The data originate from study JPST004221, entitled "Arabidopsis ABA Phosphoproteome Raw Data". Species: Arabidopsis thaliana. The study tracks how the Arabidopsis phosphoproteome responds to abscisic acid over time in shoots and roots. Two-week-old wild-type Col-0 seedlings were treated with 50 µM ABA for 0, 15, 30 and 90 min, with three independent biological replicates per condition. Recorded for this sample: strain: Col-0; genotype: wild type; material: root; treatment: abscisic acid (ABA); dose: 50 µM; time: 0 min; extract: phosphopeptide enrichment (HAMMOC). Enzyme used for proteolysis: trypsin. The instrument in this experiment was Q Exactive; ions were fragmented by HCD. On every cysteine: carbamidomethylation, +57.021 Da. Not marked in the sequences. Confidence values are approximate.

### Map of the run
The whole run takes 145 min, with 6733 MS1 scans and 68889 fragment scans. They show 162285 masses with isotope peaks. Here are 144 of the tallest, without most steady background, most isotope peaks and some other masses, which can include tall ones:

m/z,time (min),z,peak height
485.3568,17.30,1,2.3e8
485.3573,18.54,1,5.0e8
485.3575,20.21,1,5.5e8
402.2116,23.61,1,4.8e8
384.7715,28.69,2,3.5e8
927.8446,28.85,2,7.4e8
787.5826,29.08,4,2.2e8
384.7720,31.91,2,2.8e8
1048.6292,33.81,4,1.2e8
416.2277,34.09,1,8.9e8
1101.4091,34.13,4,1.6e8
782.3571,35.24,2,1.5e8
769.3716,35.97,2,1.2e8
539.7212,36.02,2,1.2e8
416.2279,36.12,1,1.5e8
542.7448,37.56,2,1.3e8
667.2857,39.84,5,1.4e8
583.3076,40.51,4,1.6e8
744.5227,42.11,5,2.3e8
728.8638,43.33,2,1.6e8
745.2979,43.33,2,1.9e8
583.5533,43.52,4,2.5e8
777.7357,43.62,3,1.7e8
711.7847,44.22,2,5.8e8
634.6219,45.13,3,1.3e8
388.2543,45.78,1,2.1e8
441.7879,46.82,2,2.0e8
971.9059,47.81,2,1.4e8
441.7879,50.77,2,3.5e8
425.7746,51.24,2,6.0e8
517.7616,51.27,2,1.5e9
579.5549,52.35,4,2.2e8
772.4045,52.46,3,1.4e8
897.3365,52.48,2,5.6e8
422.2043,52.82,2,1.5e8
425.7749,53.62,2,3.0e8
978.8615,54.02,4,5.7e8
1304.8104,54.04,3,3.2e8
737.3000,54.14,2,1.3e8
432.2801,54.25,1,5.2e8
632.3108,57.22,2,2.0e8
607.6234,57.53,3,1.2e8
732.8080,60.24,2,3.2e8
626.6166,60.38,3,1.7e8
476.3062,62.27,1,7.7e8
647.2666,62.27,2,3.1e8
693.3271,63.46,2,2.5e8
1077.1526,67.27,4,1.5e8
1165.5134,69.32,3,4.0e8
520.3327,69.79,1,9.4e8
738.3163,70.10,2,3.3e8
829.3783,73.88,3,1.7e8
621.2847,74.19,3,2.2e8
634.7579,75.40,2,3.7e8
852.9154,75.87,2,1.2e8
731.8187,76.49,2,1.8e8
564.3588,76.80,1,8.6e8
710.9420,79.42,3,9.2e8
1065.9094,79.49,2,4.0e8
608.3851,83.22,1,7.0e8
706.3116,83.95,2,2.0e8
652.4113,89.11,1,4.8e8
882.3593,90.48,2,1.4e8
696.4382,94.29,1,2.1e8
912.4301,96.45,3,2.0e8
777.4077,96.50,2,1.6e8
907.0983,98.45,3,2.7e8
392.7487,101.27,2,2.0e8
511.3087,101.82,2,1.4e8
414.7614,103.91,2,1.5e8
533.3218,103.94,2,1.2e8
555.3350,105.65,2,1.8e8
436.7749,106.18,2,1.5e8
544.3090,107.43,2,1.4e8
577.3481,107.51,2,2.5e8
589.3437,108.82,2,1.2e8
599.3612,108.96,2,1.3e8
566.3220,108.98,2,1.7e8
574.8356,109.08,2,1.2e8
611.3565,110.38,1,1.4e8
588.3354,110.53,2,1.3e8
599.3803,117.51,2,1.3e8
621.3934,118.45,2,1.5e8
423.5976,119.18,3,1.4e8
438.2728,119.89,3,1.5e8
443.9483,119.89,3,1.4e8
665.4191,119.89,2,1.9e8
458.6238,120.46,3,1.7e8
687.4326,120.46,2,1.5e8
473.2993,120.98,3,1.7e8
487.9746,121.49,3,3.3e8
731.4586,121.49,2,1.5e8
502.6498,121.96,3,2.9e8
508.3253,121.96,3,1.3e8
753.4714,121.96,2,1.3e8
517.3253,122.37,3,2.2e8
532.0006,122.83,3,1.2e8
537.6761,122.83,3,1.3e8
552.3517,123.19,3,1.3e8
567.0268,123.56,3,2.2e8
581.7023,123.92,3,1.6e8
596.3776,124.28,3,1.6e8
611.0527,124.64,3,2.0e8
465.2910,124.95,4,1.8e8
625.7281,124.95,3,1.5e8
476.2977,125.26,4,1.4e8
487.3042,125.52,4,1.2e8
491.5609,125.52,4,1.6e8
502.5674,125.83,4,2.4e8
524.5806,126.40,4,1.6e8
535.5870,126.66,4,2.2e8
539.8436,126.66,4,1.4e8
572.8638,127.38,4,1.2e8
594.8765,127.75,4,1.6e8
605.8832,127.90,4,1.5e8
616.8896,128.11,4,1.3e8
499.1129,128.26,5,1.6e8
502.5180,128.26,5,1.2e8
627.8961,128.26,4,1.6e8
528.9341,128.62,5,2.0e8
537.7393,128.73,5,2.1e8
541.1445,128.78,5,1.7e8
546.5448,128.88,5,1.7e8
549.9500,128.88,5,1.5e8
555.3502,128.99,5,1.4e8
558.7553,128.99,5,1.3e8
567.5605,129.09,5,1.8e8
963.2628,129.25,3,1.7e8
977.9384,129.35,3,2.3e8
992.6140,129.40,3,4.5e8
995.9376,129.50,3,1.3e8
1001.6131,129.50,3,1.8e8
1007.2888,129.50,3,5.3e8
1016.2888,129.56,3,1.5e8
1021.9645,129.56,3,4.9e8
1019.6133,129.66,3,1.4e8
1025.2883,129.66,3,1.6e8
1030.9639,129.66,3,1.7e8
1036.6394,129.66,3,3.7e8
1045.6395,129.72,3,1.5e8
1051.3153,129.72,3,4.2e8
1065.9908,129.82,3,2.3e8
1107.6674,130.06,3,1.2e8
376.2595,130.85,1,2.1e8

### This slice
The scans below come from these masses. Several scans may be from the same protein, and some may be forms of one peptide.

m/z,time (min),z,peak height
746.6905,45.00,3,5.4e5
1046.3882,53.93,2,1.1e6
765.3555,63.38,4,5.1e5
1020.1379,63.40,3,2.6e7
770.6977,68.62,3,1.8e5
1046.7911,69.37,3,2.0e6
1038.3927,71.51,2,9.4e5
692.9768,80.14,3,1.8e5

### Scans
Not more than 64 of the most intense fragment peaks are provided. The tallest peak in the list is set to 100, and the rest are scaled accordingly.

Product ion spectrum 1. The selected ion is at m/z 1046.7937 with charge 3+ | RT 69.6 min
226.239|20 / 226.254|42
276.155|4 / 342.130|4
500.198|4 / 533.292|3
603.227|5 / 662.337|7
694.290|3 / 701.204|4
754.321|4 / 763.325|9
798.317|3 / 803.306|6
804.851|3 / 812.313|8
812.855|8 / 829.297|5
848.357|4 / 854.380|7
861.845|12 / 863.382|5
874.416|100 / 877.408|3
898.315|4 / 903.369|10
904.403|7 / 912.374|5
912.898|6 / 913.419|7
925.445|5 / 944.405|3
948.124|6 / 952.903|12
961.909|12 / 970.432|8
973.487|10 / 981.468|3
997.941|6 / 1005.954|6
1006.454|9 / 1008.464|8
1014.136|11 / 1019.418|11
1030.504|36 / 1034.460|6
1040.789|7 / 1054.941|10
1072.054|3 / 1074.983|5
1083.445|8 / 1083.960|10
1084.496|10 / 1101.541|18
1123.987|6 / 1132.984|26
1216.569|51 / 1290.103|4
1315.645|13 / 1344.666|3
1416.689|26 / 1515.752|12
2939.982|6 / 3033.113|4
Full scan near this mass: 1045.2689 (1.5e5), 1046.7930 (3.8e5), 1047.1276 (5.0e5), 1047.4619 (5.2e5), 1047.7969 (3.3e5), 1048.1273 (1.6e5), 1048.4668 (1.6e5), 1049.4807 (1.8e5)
Sequences that fit:
  STDS[Phospho]TEKS[Phospho]PSKESVVTVDAGVPDESAVEK (very low)
  S[Phospho]TDSTEKS[Phospho]PSKESVVTVDAGVPDESAVEK (very low)
  ST[Phospho]DSTEKS[Phospho]PSKESVVTVDAGVPDESAVEK (very low)
  STDST[Phospho]EKS[Phospho]PSKESVVTVDAGVPDESAVEK (very low)
From: Uncharacterized protein At2g22400 (At2g22400, Q9SJZ4)
Peak assignments, assuming the first:
- 276.155: y2
- 342.130: int(PDE)
- 500.198: int(PDESA)
- 533.292: y5
- 603.227: b6-H3PO4
- 662.337: y6
- 701.204: b6
- 763.325: b14-H3PO4^2
- 803.306: b14-H2O^2
- 812.313: b14^2
- 812.855: b15-H3PO4^2
- 829.297: b7
- 861.845: b15^2
- 863.382: b16-H3PO4^2
- 874.416: y8
- 898.315: b8-H3PO4
- 903.369: b16-H2O^2
- 912.374: b16^2
- 952.903: b17-H2O^2
- 961.909: b17^2
- 970.432: b18-H3PO4^2
- 973.487: y9
- 1005.954: b19-H3PO4^2
- 1006.454: b19-H3PO4^2 isotope
- 1014.136: precursor-H3PO4^3
- 1019.418: b18^2
- 1030.504: y10
- 1034.460: b20-H3PO4^2
- 1040.789: precursor-H2O^3
- 1054.941: b19^2
- 1072.054: y21^2
- 1083.445: b20^2
- 1101.541: y11
- 1123.987: b21-H2O^2
- 1132.984: b21^2
- 1216.569: y12
- 1315.645: y13
- 1416.689: y14
- 1515.752: y15

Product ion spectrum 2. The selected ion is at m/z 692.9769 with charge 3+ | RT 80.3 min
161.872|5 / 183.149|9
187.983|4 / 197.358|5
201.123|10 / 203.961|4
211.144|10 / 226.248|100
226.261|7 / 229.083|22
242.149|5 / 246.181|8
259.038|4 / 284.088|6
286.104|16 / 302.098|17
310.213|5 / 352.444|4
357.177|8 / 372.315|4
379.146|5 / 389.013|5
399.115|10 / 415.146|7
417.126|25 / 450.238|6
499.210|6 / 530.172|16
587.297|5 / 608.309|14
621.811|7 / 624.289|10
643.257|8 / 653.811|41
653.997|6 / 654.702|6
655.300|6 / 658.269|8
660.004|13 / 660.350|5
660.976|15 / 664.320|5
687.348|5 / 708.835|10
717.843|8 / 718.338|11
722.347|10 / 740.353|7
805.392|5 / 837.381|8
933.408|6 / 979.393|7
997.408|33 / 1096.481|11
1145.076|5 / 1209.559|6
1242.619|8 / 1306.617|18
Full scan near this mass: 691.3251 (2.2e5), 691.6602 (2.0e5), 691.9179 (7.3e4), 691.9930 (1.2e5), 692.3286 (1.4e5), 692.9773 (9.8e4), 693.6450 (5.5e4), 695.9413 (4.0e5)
Sequences that fit:
  [Acetyl]-ADGEDIQPLVCDNGTGM[Oxidation]VK (fairly high)
From: Actin-7 (ACT7, P53492) (or a close relative)
Peak assignments:
- 229.083: b2
- 246.181: y2
- 284.088: int(DGE-H2O)
- 286.104: b3
- 302.098: int(DGE)
- 310.213: int(PLV)
- 357.177: int(DIQ)
- 415.146: b4
- 417.126: int(DGED)
- 450.238: y4
- 499.210: y9^2
- 530.172: b5
- 608.309: y6
- 621.811: y12-CH4SO^2
- 643.257: b6
- 653.811: y12^2
- 655.300: y18^3
- 708.835: y13-H2O^2
- 717.843: y13^2
- 718.338: y13^2 isotope
- 722.347: y7
- 837.381: y8
- 933.408: y9-CH4SO
- 979.393: y9-H2O
- 997.408: y9
- 1096.481: y10
- 1209.559: y11
- 1242.619: y12-CH4SO
- 1306.617: y12

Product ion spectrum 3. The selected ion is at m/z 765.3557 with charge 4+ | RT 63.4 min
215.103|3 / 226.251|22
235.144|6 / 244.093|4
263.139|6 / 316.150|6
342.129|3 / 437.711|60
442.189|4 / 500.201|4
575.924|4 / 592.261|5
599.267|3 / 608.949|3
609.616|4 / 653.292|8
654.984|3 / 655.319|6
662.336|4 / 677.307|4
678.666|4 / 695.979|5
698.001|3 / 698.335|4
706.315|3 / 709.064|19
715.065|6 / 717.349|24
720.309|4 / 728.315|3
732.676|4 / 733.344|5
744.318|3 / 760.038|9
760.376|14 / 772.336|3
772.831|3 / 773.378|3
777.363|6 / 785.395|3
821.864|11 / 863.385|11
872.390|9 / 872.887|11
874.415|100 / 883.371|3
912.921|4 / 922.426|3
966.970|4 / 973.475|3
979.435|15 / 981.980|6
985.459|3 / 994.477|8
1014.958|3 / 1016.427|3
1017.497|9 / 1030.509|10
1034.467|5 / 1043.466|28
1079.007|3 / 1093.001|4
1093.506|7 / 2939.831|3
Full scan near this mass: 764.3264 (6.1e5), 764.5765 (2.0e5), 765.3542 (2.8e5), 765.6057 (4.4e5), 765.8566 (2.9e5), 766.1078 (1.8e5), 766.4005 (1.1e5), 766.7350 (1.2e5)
Sequences that fit:
  STDSTEKS[Phospho]PSKESVVTVDAGVPDESAVEK (low)
  STDSTEKSPSKES[Phospho]VVTVDAGVPDESAVEK (very low)
  STDS[Phospho]TEKSPSKESVVTVDAGVPDESAVEK (very low)
  STDSTEKSPS[Phospho]KESVVTVDAGVPDESAVEK (very low)
From: Uncharacterized protein At2g22400 (At2g22400, Q9SJZ4), if the peptide is right
Peak assignments, assuming the first:
- 215.103: int(VD)
- 244.093: int(DAG)
- 316.150: int(ESV)
- 342.129: int(PDE)
- 437.711: y8^2
- 500.201: int(PDESA)
- 599.267: int(PDESAV)
- 653.292: b18^3
- 662.336: y6
- 695.979: b20^3
- 772.336: b14^2
- 772.831: b14^2 isotope
- 777.363: y7
- 821.864: b15^2
- 863.385: b16-H2O^2
- 872.390: b16^2
- 872.887: b16^2 isotope
- 874.415: y8
- 912.921: b17-H2O^2
- 979.435: b18^2
- 994.477: b20-H3PO4^2
- 1014.958: b19^2
- 1030.509: y10
- 1034.467: b20-H2O^2
- 1043.466: b20^2
- 1093.001: b21^2
- 1093.506: b21^2 isotope

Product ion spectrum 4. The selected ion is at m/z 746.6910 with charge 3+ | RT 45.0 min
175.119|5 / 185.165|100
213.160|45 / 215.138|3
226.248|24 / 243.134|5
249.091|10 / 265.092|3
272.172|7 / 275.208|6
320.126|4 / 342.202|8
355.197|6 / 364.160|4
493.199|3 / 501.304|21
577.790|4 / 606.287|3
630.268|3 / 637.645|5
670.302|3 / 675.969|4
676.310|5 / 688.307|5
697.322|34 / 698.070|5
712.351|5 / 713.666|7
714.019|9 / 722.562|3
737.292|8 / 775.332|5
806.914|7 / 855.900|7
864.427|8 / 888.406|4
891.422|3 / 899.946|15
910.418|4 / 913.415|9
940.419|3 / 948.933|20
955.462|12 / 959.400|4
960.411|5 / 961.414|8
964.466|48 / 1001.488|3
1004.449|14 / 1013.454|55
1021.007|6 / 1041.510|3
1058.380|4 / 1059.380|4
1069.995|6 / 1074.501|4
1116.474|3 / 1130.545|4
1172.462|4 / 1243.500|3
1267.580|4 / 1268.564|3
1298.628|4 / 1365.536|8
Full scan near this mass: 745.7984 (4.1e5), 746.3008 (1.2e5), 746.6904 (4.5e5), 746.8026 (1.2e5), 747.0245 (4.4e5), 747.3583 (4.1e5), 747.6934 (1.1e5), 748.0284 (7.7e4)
Sequences that fit:
  VIEADSNIEKNDS[Phospho]LEPEKK (high)
From: Uncharacterized protein At2g22400 (At2g22400, Q9SJZ4)
Peak assignments:
- 185.165: a2
- 213.160: b2
- 215.138: int(IE-CO)
- 243.134: int(IE)
- 275.208: y2
- 342.202: b3
- 355.197: int(PEK)
- 501.304: y4
- 675.969: y17^3
- 713.666: y18^3
- 806.914: y14-H3PO4^2
- 855.900: y14^2
- 864.427: y15-H3PO4^2
- 899.946: y16-H3PO4^2
- 913.415: y15^2
- 940.419: y16-NH3^2
- 948.933: y16^2
- 964.466: y17-H3PO4^2
- 1004.449: y17-H2O^2
- 1013.454: y17^2
- 1021.007: y18-H3PO4^2
- 1069.995: y18^2

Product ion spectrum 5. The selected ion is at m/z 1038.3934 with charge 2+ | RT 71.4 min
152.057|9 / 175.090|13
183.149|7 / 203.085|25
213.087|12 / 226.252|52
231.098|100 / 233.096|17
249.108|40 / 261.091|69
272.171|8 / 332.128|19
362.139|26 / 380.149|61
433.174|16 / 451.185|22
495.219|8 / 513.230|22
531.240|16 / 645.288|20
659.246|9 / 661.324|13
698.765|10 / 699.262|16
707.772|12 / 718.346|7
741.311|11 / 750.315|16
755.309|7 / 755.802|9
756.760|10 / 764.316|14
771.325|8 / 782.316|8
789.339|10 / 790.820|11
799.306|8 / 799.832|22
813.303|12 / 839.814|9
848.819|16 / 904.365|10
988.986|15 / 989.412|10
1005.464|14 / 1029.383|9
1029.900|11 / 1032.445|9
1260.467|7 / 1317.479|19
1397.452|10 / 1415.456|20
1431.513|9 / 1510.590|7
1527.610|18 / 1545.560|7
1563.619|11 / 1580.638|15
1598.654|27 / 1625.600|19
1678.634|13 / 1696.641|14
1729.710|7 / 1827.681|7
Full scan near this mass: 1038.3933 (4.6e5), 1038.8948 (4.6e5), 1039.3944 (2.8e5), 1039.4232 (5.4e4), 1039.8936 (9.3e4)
Sequences that fit:
  TEGGSVNGSN[Deamidated]GDS[Phospho]DGPLAMET (fairly high)
From: Uncharacterized protein At2g22400 (At2g22400, Q9SJZ4)
Peak assignments:
- 175.090: int(AM-CO)
- 203.085: int(AM)
- 213.087: b2-H2O
- 231.098: b2
- 233.096: int(ME-CO)
- 249.108: y2
- 261.091: int(ME)
- 332.128: int(AME)
- 362.139: y3-H2O
- 380.149: y3
- 433.174: y4-H2O
- 451.185: y4
- 513.230: b6-H2O
- 531.240: b6
- 645.288: b7
- 661.324: y6
- 718.346: y7
- 771.325: b9-H2O
- 789.339: b9
- 904.365: b10
- 989.412: precursor-H3PO4^2
- 1029.383: precursor-H2O^2
- 1260.467: b14-H3PO4
- 1317.479: b15-H3PO4
- 1397.452: b15-H2O
- 1415.456: b15
- 1431.513: y14
- 1527.610: b17-H3PO4
- 1545.560: y15
- 1598.654: b18-H3PO4
- 1625.600: b17
- 1678.634: b18-H2O
- 1696.641: b18
- 1729.710: b19-H3PO4
- 1827.681: b19

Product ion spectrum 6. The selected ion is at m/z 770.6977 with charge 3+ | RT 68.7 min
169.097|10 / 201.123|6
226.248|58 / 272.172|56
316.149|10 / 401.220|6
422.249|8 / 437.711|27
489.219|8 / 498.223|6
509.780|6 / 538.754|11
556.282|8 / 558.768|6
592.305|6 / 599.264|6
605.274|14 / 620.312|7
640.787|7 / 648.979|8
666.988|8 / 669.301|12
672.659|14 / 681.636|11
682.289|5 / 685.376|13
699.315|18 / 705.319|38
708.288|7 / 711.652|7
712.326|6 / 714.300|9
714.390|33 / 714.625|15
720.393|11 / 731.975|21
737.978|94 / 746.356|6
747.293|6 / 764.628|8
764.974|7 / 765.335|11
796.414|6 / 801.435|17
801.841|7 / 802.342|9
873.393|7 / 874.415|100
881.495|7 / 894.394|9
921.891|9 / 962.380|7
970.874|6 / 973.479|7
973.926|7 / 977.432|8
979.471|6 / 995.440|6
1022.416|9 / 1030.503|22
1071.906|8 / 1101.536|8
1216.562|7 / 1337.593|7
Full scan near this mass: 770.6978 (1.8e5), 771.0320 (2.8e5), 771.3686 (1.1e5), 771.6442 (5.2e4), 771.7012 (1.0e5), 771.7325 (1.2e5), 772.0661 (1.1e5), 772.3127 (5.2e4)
Sequences that fit:
  S[Phospho]PSKESVVTVDAGVPDESAVEK (medium)
  SPSKES[Phospho]VVTVDAGVPDESAVEK (very low)
From: Uncharacterized protein At2g22400 (At2g22400, Q9SJZ4)
Peak assignments, assuming the first:
- 316.149: int(ESV)
- 437.711: y8^2
- 489.219: b9-H2O^2
- 498.223: b9^2
- 538.754: b10-H2O^2
- 556.282: b11-H3PO4^2
- 599.264: int(PDESAV)
- 605.274: b11^2
- 620.312: b13-H3PO4^2
- 640.787: b12^2
- 669.301: b13^2
- 796.414: b8-H3PO4
- 874.415: y8
- 894.394: b8
- 973.479: y9
- 977.432: b9-H2O
- 995.440: b9
- 1030.503: y10
- 1101.536: y11
- 1216.562: y12
- 1337.593: b13

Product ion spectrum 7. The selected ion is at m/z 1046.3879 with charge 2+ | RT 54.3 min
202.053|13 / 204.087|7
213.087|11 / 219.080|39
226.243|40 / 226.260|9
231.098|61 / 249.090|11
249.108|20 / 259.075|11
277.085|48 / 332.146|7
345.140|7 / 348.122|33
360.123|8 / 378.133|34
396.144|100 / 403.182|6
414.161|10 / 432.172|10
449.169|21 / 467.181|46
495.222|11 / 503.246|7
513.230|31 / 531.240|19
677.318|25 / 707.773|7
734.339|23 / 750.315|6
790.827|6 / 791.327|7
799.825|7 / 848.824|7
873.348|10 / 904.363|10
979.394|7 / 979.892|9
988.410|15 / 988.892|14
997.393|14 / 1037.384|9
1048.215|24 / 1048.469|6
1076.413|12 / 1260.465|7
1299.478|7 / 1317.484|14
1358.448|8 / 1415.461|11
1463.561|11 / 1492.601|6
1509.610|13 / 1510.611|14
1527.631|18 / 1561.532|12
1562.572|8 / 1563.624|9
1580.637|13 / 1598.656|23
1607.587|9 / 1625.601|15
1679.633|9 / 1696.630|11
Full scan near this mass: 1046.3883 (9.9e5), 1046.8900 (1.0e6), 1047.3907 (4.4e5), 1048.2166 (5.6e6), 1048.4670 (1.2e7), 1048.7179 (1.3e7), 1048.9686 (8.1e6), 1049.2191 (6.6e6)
Sequences that fit:
  TEGGSVN[Deamidated]GSNGDS[Phospho]DGPLAM[Oxidation]ET (low)
  TEGGSVNGSN[Deamidated]GDS[Phospho]DGPLAM[Oxidation]ET (low)
From: Uncharacterized protein At2g22400 (At2g22400, Q9SJZ4)
Peak assignments, assuming the first:
- 213.087: b2-H2O
- 219.080: int(AM[Oxidation])
- 231.098: b2
- 249.090: int(M[Oxidation]E-CO)
- 249.108: y2
- 259.075: int(M[Oxidation]E-H2O)
- 277.085: int(M[Oxidation]E)
- 332.146: y3-CH4SO
- 345.140: b4
- 348.122: int(AM[Oxidation]E)
- 378.133: y3-H2O
- 396.144: y3
- 403.182: y4-CH4SO
- 414.161: b5-H2O
- 432.172: b5
- 449.169: y4-H2O
- 467.181: y4
- 503.246: a6
- 513.230: b6-H2O
- 531.240: b6
- 677.318: y6
- 734.339: y7
- 904.363: b10
- 997.393: precursor-H3PO4^2
- 1037.384: precursor-H2O^2
- 1076.413: b12
- 1260.465: b14-H3PO4
- 1317.484: b15-H3PO4
- 1358.448: b14
- 1415.461: b15
- 1463.561: y15-H3PO4
- 1527.631: b17-H3PO4
- 1561.532: y15
- 1598.656: b18-H3PO4
- 1607.587: b17-H2O
- 1625.601: b17
- 1696.630: b18

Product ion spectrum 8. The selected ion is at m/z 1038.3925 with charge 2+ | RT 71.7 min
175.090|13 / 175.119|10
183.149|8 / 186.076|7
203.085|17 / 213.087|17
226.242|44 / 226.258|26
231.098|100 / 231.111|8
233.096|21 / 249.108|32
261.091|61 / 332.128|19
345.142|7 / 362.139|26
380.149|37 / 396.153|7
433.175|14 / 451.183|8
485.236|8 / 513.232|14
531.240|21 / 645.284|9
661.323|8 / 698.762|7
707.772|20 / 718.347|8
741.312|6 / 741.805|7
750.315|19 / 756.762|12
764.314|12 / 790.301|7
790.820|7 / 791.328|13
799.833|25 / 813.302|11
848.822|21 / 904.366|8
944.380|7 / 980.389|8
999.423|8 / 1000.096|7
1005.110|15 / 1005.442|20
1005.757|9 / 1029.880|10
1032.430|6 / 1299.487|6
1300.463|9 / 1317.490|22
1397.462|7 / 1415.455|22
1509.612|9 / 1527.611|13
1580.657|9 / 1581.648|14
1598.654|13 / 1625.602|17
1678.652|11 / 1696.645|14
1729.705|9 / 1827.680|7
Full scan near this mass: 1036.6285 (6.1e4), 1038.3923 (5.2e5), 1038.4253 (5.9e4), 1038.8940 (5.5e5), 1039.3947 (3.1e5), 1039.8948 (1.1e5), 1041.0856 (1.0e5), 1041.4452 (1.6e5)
The same precursor as scan 5 and at about the same time. A modification may sit on another residue here, which would move the fragments between the two sites. Shared peaks include scan 5's b17, b18, b19, y2, y3, y4, y6 and y7.
Sequences that fit:
  TEGGSVNGS[Phospho]N[Deamidated]GDSDGPLAMET (fairly high)
From: Uncharacterized protein At2g22400 (At2g22400, Q9SJZ4)
Peak assignments:
- 175.090: int(AM-CO)
- 203.085: int(AM)
- 213.087: b2-H2O
- 231.098: b2
- 233.096: int(ME-CO)
- 249.108: y2
- 261.091: int(ME)
- 332.128: int(AME)
- 345.142: b4
- 362.139: y3-H2O
- 380.149: y3
- 433.175: y4-H2O
- 451.183: y4
- 513.232: b6-H2O
- 531.240: b6
- 645.284: b7
- 661.323: y6
- 718.347: y7
- 1029.880: precursor-NH3^2
- 1317.490: b15-H3PO4
- 1397.462: b15-H2O
- 1415.455: b15
- 1527.611: b17-H3PO4
- 1598.654: b18-H3PO4
- 1625.602: b17
- 1696.645: b18
- 1729.705: b19-H3PO4
- 1827.680: b19

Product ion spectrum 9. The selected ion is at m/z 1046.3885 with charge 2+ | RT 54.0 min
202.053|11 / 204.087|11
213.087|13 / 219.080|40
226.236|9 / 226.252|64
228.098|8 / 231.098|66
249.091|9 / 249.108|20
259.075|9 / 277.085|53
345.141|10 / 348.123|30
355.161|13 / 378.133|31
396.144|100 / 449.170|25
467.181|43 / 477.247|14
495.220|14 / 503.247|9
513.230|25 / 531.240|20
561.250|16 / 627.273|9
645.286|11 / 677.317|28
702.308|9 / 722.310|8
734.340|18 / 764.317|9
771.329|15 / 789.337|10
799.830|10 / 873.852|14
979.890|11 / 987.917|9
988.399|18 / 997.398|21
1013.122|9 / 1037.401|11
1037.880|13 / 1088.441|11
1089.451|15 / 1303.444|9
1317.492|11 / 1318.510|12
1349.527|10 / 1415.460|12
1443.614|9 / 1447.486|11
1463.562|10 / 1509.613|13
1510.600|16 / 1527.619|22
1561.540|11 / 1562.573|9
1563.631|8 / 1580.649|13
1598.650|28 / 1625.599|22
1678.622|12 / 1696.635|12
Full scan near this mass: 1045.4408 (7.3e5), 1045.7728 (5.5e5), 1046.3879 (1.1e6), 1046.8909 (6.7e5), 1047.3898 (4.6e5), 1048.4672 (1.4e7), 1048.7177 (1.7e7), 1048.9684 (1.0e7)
Relative to scan 5, the neutral mass is about 15.99 Da heavier. The peaks in common include that scan's b2, b6, b7, b9, b15, b17, b18 and y2. Moved by the same mass: scan 5's y3 to 396.144, y4 to 467.181, y6 to 677.317, y7 to 734.340, y14 to 1447.486.
Sequences that fit:
  TEGGSVNGSN[Deamidated]GDS[Phospho]DGPLAM[Oxidation]ET (fairly high)
From: Uncharacterized protein At2g22400 (At2g22400, Q9SJZ4)
Peak assignments:
- 213.087: b2-H2O
- 219.080: int(AM[Oxidation])
- 231.098: b2
- 249.091: int(M[Oxidation]E-CO)
- 249.108: y2
- 259.075: int(M[Oxidation]E-H2O)
- 277.085: int(M[Oxidation]E)
- 345.141: b4
- 348.123: int(AM[Oxidation]E)
- 378.133: y3-H2O
- 396.144: y3
- 449.170: y4-H2O
- 467.181: y4
- 503.247: a6
- 513.230: b6-H2O
- 531.240: b6
- 627.273: b7-H2O
- 645.286: b7
- 677.317: y6
- 702.308: b8
- 734.340: y7
- 771.329: b9-H2O
- 789.337: b9
- 997.398: precursor-H3PO4^2
- 1037.880: precursor-NH3^2
- 1303.444: y12
- 1317.492: b15-H3PO4
- 1349.527: y14-H3PO4
- 1415.460: b15
- 1447.486: y14
- 1463.562: y15-H3PO4
- 1527.619: b17-H3PO4
- 1561.540: y15
- 1598.650: b18-H3PO4
- 1625.599: b17
- 1678.622: b18-H2O
- 1696.635: b18

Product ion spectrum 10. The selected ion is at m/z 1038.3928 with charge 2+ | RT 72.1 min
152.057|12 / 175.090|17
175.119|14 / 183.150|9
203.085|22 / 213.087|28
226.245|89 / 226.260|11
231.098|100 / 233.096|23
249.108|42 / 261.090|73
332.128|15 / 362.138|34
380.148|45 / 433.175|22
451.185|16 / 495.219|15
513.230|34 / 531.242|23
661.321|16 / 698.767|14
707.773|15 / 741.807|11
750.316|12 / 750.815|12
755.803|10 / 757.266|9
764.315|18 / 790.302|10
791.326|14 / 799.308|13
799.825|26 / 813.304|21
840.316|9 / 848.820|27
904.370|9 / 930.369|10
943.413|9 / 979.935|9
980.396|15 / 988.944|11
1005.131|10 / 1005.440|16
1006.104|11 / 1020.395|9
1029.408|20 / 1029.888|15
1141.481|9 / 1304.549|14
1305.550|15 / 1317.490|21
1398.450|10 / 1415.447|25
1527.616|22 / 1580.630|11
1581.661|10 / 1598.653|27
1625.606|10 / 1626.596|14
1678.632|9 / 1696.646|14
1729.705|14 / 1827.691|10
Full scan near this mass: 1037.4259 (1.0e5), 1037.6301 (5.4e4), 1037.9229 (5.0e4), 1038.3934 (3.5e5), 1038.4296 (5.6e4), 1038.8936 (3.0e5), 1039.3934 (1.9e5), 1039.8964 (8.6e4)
Sequences that fit:
  TEGGSVNGS[Phospho]N[Deamidated]GDSDGPLAMET (low)
  TEGGSVN[Deamidated]GS[Phospho]NGDSDGPLAMET (low)
From: Uncharacterized protein At2g22400 (At2g22400, Q9SJZ4)
Peak assignments, assuming the first:
- 175.090: int(AM-CO)
- 203.085: int(AM)
- 213.087: b2-H2O
- 231.098: b2
- 233.096: int(ME-CO)
- 249.108: y2
- 261.090: int(ME)
- 332.128: int(AME)
- 362.138: y3-H2O
- 380.148: y3
- 433.175: y4-H2O
- 451.185: y4
- 513.230: b6-H2O
- 531.242: b6
- 661.321: y6
- 1029.888: precursor-NH3^2
- 1317.490: b15-H3PO4
- 1398.450: b15-NH3
- 1415.447: b15
- 1527.616: b17-H3PO4
- 1598.653: b18-H3PO4
- 1625.606: b17
- 1626.596: y16-H2O
- 1678.632: b18-H2O
- 1696.646: b18
- 1729.705: b19-H3PO4
- 1827.691: b19

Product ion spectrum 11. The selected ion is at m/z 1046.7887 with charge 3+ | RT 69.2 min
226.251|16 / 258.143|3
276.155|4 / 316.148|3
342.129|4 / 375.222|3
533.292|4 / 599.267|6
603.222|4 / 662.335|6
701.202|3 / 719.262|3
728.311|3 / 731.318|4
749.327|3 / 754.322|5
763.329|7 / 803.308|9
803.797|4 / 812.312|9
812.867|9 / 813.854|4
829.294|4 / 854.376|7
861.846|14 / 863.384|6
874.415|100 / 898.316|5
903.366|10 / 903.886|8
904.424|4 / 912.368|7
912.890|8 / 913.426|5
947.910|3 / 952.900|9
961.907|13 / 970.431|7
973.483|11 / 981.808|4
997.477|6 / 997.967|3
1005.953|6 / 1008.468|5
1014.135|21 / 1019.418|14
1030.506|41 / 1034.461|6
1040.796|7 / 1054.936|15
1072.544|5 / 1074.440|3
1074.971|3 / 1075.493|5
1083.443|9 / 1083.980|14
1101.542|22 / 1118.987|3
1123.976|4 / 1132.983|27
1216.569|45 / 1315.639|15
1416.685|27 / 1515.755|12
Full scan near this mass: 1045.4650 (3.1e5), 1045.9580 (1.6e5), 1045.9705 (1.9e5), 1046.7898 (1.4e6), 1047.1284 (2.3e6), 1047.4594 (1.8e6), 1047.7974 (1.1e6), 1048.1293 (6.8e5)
Sequences that fit:
  STDS[Phospho]TEKS[Phospho]PSKESVVTVDAGVPDESAVEK (very low)
  ST[Phospho]DSTEKS[Phospho]PSKESVVTVDAGVPDESAVEK (very low)
  S[Phospho]TDSTEKS[Phospho]PSKESVVTVDAGVPDESAVEK (very low)
  STDST[Phospho]EKS[Phospho]PSKESVVTVDAGVPDESAVEK (very low)
From: Uncharacterized protein At2g22400 (At2g22400, Q9SJZ4), if the peptide is right
Peak assignments, assuming the first:
- 258.143: y2-H2O
- 276.155: y2
- 316.148: int(ESV)
- 342.129: int(PDE)
- 375.222: y3
- 533.292: y5
- 599.267: int(PDESAV)
- 603.222: b6-H3PO4
- 662.335: y6
- 701.202: b6
- 719.262: b12^2
- 731.318: b7-H3PO4
- 763.329: b14-H3PO4^2
- 803.308: b14-H2O^2
- 803.797: b14-NH3^2
- 812.312: b14^2
- 829.294: b7
- 861.846: b15^2
- 863.384: b16-H3PO4^2
- 874.415: y8
- 898.316: b8-H3PO4
- 903.366: b16-H2O^2
- 912.368: b16^2
- 952.900: b17-H2O^2
- 961.907: b17^2
- 970.431: b18-H3PO4^2
- 973.483: y9
- 1005.953: b19-H3PO4^2
- 1014.135: precursor-H3PO4^3
- 1019.418: b18^2
- 1030.506: y10
- 1034.461: b20-H3PO4^2
- 1040.796: precursor-H2O^3
- 1054.936: b19^2
- 1074.440: b20-H2O^2
- 1083.443: b20^2
- 1101.542: y11
- 1123.976: b21-H2O^2
- 1132.983: b21^2
- 1216.569: y12
- 1315.639: y13
- 1416.685: y14
- 1515.755: y15

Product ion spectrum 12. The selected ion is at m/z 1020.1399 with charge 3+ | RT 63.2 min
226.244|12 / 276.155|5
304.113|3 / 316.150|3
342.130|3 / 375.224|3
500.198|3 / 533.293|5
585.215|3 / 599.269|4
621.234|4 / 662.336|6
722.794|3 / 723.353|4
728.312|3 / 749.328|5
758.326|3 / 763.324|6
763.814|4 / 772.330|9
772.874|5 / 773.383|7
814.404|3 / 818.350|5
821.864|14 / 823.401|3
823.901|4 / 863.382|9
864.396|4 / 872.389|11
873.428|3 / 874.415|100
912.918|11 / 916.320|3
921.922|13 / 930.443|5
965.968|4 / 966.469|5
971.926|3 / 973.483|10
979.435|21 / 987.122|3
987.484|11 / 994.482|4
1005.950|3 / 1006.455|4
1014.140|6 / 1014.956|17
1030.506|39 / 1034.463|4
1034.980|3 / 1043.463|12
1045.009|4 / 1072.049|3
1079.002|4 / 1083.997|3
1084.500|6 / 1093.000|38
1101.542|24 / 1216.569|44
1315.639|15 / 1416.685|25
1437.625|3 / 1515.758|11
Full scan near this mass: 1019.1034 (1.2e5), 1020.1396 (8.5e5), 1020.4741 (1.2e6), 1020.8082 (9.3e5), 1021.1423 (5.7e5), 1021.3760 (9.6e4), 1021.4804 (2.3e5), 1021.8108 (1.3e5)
Sequences that fit:
  STDSTEKS[Phospho]PSKESVVTVDAGVPDESAVEK (fairly high)
From: Uncharacterized protein At2g22400 (At2g22400, Q9SJZ4)
Peak assignments:
- 276.155: y2
- 304.113: b3
- 316.150: int(ESV)
- 342.130: int(PDE)
- 375.224: y3
- 500.198: int(PDESA)
- 533.293: y5
- 599.269: int(PDESAV)
- 621.234: b6
- 662.336: y6
- 722.794: b13^2
- 749.328: b7
- 763.324: b14-H2O^2
- 763.814: b14-NH3^2
- 772.330: b14^2
- 772.874: b15-H3PO4^2
- 818.350: b8-H3PO4
- 821.864: b15^2
- 823.401: b16-H3PO4^2
- 823.901: b16-H3PO4^2 isotope
- 863.382: b16-H2O^2
- 872.389: b16^2
- 874.415: y8
- 912.918: b17-H2O^2
- 921.922: b17^2
- 930.443: b18-H3PO4^2
- 965.968: b19-H3PO4^2
- 966.469: b19-H3PO4^2 isotope
- 973.483: y9
- 979.435: b18^2
- 987.484: precursor-H3PO4^3
- 994.482: b20-H3PO4^2
- 1005.950: b19-H2O^2
- 1006.455: b19-H2O^2 isotope
- 1014.140: precursor-H2O^3
- 1014.956: b19^2
- 1030.506: y10
- 1034.463: b20-H2O^2
- 1043.463: b20^2
- 1072.049: y21^2
- 1083.997: b21-H2O^2
- 1084.500: b21-H2O^2 isotope
- 1093.000: b21^2
- 1101.542: y11
- 1216.569: y12
- 1315.639: y13
- 1416.685: y14
- 1515.758: y15

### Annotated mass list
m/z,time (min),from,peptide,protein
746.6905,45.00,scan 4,VIEADSNIEKNDS[Phospho]LEPEKK,Uncharacterized protein At2g22400 (Q9SJZ4)
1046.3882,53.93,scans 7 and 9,TEGGSVNGSN[Deamidated]GDS[Phospho]DGPLAM[Oxidation]ET,Uncharacterized protein At2g22400 (Q9SJZ4)
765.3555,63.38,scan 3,STDSTEKS[Phospho]PSKESVVTVDAGVPDESAVEK (only a guess),"Uncharacterized protein At2g22400 (Q9SJZ4), if the peptide is right"
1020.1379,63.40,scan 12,STDSTEKS[Phospho]PSKESVVTVDAGVPDESAVEK,Uncharacterized protein At2g22400 (Q9SJZ4)
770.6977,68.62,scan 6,S[Phospho]PSKESVVTVDAGVPDESAVEK (site uncertain),Uncharacterized protein At2g22400 (Q9SJZ4)
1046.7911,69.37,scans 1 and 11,STDS[Phospho]TEKS[Phospho]PSKESVVTVDAGVPDESAVEK (only a guess),"Uncharacterized protein At2g22400 (Q9SJZ4), if the peptide is right"
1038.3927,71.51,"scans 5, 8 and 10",TEGGSVNGSN[Deamidated]GDS[Phospho]DGPLAMET,Uncharacterized protein At2g22400 (Q9SJZ4)
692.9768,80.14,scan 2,[Acetyl]-ADGEDIQPLVCDNGTGM[Oxidation]VK,ACT7 (or a close relative)

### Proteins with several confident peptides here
- Scans 1, 4, 5, 6, 7, 8, 9, 10 and 12: 4 peptides of Uncharacterized protein At2g22400 (At2g22400, Q9SJZ4). These scans cover residues 526-573 and 817-837 of its 837 residues. Scans 3 and 11 may belong here too.